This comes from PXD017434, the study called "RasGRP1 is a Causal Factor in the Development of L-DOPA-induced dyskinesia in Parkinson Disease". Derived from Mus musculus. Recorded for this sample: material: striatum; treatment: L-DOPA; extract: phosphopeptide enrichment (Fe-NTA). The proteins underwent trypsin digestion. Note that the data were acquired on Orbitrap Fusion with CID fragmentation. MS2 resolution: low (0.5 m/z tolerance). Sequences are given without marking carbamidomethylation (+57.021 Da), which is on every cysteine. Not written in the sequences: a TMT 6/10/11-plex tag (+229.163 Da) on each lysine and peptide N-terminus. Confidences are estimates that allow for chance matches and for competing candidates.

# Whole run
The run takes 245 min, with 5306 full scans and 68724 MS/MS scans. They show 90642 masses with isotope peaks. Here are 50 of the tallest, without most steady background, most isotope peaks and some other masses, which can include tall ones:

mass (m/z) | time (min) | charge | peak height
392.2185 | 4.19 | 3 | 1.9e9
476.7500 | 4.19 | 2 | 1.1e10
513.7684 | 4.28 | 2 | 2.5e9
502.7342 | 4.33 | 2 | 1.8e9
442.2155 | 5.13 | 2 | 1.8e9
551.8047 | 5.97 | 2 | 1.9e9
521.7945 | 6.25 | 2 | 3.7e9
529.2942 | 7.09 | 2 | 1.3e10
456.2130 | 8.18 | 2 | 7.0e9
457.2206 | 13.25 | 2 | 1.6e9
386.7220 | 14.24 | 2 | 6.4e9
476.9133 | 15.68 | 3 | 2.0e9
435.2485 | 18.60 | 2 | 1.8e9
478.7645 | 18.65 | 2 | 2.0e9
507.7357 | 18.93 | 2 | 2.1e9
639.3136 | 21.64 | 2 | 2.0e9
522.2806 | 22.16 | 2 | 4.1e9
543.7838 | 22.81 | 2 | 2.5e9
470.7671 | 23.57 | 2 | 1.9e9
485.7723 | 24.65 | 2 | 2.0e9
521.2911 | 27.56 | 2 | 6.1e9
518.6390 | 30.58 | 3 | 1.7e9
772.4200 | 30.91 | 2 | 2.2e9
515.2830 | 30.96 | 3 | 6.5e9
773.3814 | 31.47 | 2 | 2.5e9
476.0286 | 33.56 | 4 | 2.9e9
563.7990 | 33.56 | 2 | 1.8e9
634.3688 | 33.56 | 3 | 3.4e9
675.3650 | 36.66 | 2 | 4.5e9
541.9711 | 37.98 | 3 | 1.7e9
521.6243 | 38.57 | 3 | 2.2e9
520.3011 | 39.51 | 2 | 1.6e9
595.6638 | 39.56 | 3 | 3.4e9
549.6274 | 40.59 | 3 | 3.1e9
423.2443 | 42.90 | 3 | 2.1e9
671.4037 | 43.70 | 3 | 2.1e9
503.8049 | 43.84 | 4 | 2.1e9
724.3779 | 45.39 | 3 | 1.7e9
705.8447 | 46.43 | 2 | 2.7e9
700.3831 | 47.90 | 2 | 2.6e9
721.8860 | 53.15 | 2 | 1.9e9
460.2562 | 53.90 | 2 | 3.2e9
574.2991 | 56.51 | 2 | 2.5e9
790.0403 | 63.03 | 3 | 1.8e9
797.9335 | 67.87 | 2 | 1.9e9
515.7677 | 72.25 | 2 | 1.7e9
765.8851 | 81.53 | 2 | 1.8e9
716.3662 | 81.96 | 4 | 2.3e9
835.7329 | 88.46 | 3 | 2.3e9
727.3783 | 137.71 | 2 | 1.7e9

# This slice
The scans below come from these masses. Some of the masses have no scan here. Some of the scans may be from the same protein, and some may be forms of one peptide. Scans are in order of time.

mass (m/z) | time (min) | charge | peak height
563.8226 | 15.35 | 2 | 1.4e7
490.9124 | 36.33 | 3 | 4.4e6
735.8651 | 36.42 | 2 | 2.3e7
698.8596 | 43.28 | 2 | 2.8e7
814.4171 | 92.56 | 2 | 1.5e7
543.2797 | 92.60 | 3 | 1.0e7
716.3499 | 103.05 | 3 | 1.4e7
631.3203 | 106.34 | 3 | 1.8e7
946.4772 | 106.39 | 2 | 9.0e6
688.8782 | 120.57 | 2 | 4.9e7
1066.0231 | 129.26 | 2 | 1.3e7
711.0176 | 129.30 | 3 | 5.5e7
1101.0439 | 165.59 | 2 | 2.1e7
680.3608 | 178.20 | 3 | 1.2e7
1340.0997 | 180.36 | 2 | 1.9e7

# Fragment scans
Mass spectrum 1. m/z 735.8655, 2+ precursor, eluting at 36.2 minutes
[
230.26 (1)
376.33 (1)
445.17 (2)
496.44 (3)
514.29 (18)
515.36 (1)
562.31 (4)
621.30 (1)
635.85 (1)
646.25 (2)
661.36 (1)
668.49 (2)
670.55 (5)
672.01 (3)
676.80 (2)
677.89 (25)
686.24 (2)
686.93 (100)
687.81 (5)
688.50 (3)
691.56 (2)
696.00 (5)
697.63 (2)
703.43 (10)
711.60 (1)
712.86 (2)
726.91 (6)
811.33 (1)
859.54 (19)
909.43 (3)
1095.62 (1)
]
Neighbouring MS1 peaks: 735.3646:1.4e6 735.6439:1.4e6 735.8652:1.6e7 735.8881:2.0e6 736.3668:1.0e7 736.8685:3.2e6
Proposed peptide: GASS(+79.97)PAEGEK
Confidence: near certain
Runners-up: none
From: Potassium voltage-gated channel subfamily KQT member 3 (Kcnq3, Q8K3F6)
Peak assignments:
376.33	y1
562.31	y3
859.54	y6
909.43	b7
514.29	b4-H3PO4
811.33	b7-H3PO4
686.93	precursor-H3PO4++
726.91	precursor-H2O++
515.36	b4-H3PO4 M+1

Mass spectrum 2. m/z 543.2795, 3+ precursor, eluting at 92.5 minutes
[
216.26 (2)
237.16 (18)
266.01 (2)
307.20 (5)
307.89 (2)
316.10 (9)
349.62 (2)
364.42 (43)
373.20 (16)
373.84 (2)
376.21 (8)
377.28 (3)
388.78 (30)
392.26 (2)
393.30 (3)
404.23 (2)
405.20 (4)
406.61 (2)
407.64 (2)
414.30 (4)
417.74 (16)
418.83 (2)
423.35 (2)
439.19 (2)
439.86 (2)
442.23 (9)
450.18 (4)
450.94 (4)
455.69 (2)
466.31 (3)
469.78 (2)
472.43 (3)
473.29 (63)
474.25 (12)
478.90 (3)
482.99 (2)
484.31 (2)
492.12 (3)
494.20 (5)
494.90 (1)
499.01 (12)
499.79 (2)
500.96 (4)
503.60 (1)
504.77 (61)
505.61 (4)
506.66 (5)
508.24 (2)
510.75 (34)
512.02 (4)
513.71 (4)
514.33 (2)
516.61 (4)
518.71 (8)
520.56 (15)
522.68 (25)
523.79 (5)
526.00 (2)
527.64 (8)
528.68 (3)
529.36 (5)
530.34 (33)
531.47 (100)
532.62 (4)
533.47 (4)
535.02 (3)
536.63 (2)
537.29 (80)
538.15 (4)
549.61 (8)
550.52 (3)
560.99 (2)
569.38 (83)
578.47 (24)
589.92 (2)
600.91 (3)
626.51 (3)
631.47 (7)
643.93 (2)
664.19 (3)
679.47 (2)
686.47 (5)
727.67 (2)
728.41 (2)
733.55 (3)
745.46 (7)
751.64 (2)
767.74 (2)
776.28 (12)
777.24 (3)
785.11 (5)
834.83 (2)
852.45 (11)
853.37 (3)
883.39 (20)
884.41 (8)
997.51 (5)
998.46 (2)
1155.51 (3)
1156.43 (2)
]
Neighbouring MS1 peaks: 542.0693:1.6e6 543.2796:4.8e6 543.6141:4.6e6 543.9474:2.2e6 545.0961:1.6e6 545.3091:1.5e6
Proposed peptide: SNS(+79.97)WVNTGPK
Confidence: very likely
Runners-up: S(+79.97)NSWVNTGPK [long shot]
Localization is not certain.
From: Dedicator of cytokinesis protein 7 (Dock7, Q8R1A4)
Peak assignments (top candidate):
376.21	y1
473.29	y2
237.16	y2++
530.34	y3
631.47	y4
316.10	y4++
745.46	y5
373.20	y5++
883.39	b5
442.23	b5++
997.51	b6
499.01	b6++
549.61	b7++
1155.51	b8
578.47	b8++
364.42	y5-H2O++
686.47	b4-H3PO4
450.18	b6-H3PO4++
529.36	b8-H3PO4++
569.38	b8-H2O++
510.75	precursor-H3PO4+++
537.29	precursor-H2O+++
377.28	y1 M+1
474.25	y2 M+1
884.41	b5 M+1
998.46	b6 M+1
1156.43	b8 M+1

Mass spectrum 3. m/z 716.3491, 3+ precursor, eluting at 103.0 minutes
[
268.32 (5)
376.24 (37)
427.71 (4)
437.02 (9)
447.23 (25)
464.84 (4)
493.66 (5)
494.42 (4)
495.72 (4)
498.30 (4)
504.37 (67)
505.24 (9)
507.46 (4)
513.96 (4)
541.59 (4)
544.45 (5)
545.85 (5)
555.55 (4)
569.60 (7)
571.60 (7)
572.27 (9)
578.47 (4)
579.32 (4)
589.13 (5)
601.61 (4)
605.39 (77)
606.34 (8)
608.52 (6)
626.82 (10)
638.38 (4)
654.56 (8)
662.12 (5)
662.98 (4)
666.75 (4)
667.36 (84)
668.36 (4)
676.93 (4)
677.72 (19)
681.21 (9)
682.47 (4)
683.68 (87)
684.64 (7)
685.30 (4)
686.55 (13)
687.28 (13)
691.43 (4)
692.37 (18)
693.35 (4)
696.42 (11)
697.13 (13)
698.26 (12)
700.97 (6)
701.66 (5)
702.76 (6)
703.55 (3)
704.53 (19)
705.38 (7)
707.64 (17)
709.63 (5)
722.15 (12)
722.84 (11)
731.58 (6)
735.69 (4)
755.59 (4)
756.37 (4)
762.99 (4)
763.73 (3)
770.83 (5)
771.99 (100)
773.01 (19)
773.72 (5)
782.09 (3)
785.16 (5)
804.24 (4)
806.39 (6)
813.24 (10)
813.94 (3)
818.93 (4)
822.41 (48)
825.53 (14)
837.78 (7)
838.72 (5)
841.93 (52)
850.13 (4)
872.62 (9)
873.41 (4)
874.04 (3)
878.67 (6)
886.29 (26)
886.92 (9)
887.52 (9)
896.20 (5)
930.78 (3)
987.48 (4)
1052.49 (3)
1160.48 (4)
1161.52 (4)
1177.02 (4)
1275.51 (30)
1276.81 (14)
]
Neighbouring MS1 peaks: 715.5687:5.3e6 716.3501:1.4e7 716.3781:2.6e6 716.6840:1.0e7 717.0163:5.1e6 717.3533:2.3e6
Proposed peptide: M(+15.99)SESLDT(+79.97)ADPAVTGAK
Confidence: toss-up
Runners-up: M(+15.99)SES(+79.97)LDTADPAVTGAK [long shot]; M(+15.99)S(+79.97)ESLDTADPAVTGAK [long shot]
Localization is not certain.
From: Ras-related protein Rab-3A (Rab3a, P63011)
Peak assignments (top candidate):
376.24	y1
447.23	y2
504.37	y3
605.39	y4
704.53	y5
872.62	y7
437.02	y7++
987.48	y8
1160.48	b8
1275.51	b9
687.28	b10++
771.99	b12++
822.41	b13++
677.72	y11++ or b10-H2O++
841.93	b14-H2O++ or y14++
886.29	b15++ or y15++
683.68	precursor-H3PO4+++
505.24	y3 M+1
606.34	y4 M+1
705.38	y5 M+1

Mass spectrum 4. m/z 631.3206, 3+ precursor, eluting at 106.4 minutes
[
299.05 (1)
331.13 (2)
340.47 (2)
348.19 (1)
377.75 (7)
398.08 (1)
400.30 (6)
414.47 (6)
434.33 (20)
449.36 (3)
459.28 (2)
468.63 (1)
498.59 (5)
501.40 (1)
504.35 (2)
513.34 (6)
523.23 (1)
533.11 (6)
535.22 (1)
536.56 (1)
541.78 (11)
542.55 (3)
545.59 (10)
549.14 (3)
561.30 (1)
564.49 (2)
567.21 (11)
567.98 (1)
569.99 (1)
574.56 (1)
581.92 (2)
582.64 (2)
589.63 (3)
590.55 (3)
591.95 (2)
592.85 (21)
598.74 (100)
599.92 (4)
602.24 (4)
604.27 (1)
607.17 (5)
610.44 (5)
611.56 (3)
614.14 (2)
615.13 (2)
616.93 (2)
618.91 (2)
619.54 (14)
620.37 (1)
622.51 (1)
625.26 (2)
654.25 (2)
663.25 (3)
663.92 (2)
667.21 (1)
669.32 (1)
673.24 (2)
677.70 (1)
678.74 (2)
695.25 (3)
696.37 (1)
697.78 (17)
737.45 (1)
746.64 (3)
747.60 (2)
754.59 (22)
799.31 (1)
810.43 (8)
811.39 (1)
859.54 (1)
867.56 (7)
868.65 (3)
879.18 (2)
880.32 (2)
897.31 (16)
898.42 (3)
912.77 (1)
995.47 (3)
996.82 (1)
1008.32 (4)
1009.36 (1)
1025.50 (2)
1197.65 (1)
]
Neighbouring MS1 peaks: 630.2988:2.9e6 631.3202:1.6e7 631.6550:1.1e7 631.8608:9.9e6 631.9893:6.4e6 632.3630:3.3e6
Proposed peptide: ALPSVGLQSDQS(+79.97)PQR
Confidence: near certain
Runners-up: none
From: Anion exchange protein 3 (Slc4a3, P16283)
Peak assignments:
567.21	y4
695.25	y5
810.43	y6
897.31	y7
449.36	y7++
513.34	y8++
414.47	b2
754.59	b6
867.56	b7
434.33	b7++
498.59	b8++
541.78	b9++
533.11	b9-H2O++
746.64	b13-H3PO4++
697.78	b5 or b12-H3PO4++
696.37	y5 M+1
811.39	y6 M+1
868.65	b7 M+1
898.42	y7 M+1

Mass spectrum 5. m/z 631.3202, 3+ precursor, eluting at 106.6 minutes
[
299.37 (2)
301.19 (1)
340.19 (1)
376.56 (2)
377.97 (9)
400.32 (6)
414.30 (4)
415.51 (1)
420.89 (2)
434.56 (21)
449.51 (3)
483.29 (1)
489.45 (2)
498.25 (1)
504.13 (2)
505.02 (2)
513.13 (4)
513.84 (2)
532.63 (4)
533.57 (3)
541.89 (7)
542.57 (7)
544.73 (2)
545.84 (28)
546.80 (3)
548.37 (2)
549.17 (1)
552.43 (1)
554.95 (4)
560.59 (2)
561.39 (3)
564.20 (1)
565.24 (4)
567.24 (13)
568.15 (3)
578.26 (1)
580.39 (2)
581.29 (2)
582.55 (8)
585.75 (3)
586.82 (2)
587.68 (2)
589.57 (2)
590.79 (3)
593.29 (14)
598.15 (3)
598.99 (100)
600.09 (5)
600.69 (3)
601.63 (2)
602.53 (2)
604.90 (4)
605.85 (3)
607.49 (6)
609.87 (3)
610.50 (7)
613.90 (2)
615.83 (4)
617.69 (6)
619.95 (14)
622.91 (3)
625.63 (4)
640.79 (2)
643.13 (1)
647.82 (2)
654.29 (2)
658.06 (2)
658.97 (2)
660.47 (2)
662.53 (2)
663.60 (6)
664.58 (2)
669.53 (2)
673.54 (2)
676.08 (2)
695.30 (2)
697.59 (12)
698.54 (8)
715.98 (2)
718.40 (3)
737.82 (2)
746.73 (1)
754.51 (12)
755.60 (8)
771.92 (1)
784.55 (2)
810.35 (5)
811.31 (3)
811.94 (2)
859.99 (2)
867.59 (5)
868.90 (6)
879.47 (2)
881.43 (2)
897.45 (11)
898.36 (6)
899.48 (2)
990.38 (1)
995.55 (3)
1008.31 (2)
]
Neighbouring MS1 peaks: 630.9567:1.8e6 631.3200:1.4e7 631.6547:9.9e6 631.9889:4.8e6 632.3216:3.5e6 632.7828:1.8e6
The same precursor as scan 4 and at about the same time. The peaks in common include that scan's b2, b6, b7, b7++, b9++, y4, y6 and y7.
Proposed peptide: ALPSVGLQSDQS(+79.97)PQR
Confidence: near certain
Runners-up: none
From: Anion exchange protein 3 (Slc4a3, P16283)
Peak assignments:
567.24	y4
810.35	y6
897.45	y7
647.82	y11++
414.30	b2
697.59	b5
754.51	b6
377.97	b6++
867.59	b7
434.56	b7++
995.55	b8
541.89	b9++
598.99	precursor-H3PO4+++
568.15	y4 M+1
811.31	y6 M+1
898.36	y7 M+1

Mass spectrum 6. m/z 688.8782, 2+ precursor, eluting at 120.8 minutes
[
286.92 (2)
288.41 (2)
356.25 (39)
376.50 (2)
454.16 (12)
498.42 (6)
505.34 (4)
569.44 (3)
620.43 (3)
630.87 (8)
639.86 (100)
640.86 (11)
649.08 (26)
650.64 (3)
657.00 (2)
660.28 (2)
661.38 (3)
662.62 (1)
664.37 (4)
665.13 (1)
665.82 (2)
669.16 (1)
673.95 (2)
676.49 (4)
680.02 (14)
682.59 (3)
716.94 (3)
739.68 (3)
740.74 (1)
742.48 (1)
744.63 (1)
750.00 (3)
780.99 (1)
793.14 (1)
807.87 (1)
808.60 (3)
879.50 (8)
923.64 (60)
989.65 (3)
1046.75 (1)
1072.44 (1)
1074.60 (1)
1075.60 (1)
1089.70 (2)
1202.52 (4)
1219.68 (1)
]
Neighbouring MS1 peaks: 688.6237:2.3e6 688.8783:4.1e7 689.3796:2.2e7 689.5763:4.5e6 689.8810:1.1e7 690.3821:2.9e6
Proposed peptide: GS(+79.97)PSGLAPILR
Confidence: near certain
Runners-up: none
From: Anion exchange protein 3 (Slc4a3, P16283)
Peak assignments:
498.42	y4
569.44	y5
682.59	y6
739.68	y7
923.64	y9
454.16	b2
879.50	b7
1202.52	b10
356.25	b2-H3PO4
620.43	b4-H2O
639.86	precursor-H3PO4++
680.02	precursor-H2O++
740.74	y7 M+1

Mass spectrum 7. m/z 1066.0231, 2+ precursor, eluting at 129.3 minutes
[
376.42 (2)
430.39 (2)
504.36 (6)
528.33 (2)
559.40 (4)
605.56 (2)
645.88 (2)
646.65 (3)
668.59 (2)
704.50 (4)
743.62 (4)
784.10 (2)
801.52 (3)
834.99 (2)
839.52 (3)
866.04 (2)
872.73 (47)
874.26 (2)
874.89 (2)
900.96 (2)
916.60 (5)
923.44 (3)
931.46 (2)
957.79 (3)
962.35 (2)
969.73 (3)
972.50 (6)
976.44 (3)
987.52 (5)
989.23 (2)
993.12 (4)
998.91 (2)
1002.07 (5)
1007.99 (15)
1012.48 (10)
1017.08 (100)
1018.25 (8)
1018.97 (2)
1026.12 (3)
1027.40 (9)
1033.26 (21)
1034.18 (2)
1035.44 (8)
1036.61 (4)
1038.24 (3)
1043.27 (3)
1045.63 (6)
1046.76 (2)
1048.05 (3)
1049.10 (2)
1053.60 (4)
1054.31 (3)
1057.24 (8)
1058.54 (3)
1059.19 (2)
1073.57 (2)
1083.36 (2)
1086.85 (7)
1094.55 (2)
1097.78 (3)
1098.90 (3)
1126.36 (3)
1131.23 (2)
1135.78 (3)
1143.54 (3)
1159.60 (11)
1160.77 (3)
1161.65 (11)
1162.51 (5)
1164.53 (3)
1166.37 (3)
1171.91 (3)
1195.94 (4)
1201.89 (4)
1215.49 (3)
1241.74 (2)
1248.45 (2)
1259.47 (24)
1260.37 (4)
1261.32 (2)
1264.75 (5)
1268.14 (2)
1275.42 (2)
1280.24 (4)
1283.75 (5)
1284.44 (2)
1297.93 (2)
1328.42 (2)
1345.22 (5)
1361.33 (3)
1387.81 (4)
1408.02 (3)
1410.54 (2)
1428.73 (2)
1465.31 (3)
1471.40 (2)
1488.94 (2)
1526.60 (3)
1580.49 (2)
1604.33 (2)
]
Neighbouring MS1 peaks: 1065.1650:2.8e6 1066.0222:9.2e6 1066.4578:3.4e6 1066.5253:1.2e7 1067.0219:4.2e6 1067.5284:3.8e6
Proposed peptide: MS(+79.97)ESLDTADPAVTGAK
Confidence: very likely
Runners-up: MSES(+79.97)LDTADPAVTGAK [long shot]
Localization is not certain.
From: Ras-related protein Rab-3A (Rab3a, P63011)
Peak assignments (top candidate):
504.36	y3
704.50	y5
872.73	y7
987.52	y8
1058.54	y9
1159.60	y10
1387.81	y12
528.33	b2
972.50	b6
1259.47	b9
1526.60	b12
559.40	b3-H3PO4
839.52	b5-H2O
874.26	b6-H3PO4
1161.65	b9-H3PO4
1428.73	b12-H3PO4
1017.08	precursor-H3PO4++
1160.77	y10 M+1
1162.51	b9-H3PO4 M+1
1260.37	b9 M+1

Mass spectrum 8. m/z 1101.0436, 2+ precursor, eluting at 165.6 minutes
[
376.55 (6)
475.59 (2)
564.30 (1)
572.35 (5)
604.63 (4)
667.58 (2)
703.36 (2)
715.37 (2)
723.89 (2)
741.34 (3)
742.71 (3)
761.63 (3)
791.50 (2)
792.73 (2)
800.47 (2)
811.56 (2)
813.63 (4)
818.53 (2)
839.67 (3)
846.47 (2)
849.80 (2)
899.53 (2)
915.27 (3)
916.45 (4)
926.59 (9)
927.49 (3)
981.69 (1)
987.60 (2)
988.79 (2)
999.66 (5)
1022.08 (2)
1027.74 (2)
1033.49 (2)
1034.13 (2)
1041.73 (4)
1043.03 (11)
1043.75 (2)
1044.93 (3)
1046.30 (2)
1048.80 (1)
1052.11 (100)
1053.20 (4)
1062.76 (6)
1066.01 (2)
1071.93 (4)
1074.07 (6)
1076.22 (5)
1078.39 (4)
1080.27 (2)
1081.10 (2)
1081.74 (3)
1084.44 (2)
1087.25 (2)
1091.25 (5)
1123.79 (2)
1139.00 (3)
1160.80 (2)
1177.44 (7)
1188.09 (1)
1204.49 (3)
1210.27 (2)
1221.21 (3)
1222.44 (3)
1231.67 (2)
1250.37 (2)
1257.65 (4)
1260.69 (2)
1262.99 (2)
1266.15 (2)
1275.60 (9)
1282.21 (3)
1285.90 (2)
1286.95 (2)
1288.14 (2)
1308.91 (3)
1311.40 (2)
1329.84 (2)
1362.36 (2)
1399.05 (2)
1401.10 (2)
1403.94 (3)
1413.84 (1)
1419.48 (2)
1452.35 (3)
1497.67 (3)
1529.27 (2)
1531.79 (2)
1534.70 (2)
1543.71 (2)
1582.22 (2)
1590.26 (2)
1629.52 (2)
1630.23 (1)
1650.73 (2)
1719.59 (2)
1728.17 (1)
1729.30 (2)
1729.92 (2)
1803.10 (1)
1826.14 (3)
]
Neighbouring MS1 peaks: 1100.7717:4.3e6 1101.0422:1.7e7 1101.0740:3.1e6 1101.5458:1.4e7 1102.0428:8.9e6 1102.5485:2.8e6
Proposed peptide: FSIGS(+79.97)DEDDSPGLPVK
Confidence: likely
Runners-up: FS(+79.97)IGSDEDDSPGLPVK [long shot]
Localization is not certain.
From: Anion exchange protein 3 (Slc4a3, P16283)
Peak assignments (top candidate):
475.59	y2
572.35	y3
742.71	y5
839.67	y6
926.59	y7
1041.73	y8
1285.90	y10
916.45	b6
1275.60	b9
818.53	b6-H3PO4
1062.76	b8-H3PO4
1177.44	b9-H3PO4
1257.65	b9-H2O
1531.79	b13-H3PO4
1052.11	precursor-H3PO4++
927.49	y7 M+1
1286.95	y10 M+1

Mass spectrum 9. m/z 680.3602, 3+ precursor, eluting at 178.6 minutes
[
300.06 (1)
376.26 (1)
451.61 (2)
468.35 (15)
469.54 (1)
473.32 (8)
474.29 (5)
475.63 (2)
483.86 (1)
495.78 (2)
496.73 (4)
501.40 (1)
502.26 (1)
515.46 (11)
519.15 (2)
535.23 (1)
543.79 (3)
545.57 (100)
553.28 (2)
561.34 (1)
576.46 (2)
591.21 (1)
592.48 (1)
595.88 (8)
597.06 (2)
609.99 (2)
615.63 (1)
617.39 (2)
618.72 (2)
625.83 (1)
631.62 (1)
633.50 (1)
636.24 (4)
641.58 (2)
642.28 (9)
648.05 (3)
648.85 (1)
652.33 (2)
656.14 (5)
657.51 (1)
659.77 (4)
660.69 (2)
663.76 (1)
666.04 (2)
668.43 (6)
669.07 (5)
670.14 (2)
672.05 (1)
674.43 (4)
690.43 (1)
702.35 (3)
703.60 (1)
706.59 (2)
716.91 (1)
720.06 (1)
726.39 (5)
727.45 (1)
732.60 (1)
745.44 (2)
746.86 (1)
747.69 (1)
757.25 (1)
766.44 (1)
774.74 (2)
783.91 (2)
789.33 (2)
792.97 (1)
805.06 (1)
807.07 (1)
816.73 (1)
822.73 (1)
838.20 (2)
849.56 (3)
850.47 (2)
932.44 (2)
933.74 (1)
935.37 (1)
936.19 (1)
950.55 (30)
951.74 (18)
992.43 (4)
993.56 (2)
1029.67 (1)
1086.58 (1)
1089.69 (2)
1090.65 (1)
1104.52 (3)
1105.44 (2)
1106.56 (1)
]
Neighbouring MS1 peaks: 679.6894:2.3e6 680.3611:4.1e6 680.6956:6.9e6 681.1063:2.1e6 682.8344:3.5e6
Proposed peptide: IDMIFTPGPPST(+79.97)PK
Confidence: likely
Runners-up: IDMIFTPGPPS(+79.97)TPK [long shot]
Localization is not certain.
From: Potassium voltage-gated channel subfamily KQT member 3 (Kcnq3, Q8K3F6)
Peak assignments (top candidate):
473.32	y2
468.35	y6++
992.43	y7
1089.69	y8
545.57	y8++
595.88	y9++
702.35	b4
849.56	b5
950.55	b6
1104.52	b8
636.24	y3-H2O
932.44	b6-H2O
515.46	b7-H2O++
543.79	b8-H2O++
850.47	b5 M+1
951.74	b6 M+1
993.56	y7 M+1
1090.65	y8 M+1
1105.44	b8 M+1

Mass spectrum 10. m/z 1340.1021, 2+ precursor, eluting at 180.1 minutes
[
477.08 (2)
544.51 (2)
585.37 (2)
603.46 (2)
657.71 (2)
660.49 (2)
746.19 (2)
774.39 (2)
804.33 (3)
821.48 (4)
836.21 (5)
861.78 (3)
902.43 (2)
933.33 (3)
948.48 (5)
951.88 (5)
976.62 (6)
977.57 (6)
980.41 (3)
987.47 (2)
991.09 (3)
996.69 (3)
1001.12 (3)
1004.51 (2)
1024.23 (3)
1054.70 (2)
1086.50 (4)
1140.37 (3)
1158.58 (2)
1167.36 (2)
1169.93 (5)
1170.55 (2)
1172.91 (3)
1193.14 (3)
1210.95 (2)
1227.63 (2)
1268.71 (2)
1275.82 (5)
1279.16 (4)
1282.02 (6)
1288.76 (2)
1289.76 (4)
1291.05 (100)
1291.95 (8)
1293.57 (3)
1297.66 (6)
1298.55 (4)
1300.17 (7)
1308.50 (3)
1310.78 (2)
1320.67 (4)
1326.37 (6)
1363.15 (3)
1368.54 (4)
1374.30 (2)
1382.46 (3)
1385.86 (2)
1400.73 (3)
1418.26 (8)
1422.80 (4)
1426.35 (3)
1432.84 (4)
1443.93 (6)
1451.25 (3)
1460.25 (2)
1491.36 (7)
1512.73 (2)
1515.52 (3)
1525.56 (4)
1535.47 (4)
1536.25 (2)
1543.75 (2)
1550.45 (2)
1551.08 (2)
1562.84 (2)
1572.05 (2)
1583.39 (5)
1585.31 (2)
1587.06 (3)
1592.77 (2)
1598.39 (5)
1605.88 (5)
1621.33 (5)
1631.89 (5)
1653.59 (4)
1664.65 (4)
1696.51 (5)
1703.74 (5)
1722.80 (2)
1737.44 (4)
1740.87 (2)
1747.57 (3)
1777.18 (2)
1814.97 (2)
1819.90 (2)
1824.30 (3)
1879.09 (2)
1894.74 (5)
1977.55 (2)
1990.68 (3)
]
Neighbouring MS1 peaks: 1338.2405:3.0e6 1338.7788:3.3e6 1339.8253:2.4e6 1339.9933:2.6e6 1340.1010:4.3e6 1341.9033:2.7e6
Proposed peptide: no peptide assigned

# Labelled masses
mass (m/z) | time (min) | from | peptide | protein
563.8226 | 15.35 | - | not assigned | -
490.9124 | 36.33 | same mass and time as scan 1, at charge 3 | GASS(+79.97)PAEGEK | Kcnq3
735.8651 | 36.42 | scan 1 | GASS(+79.97)PAEGEK | Kcnq3
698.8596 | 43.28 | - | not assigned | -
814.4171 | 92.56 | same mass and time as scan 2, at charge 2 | SNS(+79.97)WVNTGPK (site uncertain) | Dock7
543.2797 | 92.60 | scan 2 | SNS(+79.97)WVNTGPK (site uncertain) | Dock7
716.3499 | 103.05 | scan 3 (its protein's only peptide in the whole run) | M(+15.99)SESLDT(+79.97)ADPAVTGAK (site uncertain) | Rab3a (rests on one peptide)
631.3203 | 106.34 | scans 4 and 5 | ALPSVGLQSDQS(+79.97)PQR | Slc4a3
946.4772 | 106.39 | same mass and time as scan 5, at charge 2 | ALPSVGLQSDQS(+79.97)PQR | Slc4a3
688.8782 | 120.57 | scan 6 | GS(+79.97)PSGLAPILR | Slc4a3
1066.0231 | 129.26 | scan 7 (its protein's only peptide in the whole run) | MS(+79.97)ESLDTADPAVTGAK (site uncertain) | Rab3a (rests on one peptide)
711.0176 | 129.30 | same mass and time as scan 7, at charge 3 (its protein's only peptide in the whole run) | MS(+79.97)ESLDTADPAVTGAK (site uncertain) | Rab3a (rests on one peptide)
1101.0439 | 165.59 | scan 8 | FSIGS(+79.97)DEDDSPGLPVK (site uncertain) | Slc4a3
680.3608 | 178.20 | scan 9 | IDMIFTPGPPST(+79.97)PK (site uncertain) | Kcnq3
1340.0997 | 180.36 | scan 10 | not assigned | -

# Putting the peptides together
- Scans 1 and 9: 2 peptides of Potassium voltage-gated channel subfamily KQT member 3 (Kcnq3, Q8K3F6). These scans cover residues 569-582 and 663-672 of its 873 residues.
- Scans 4, 5, 6 and 8: 3 peptides of Anion exchange protein 3 (Slc4a3, P16283). These scans cover residues 166-181, 187-201 and 295-305 of its 1227 residues.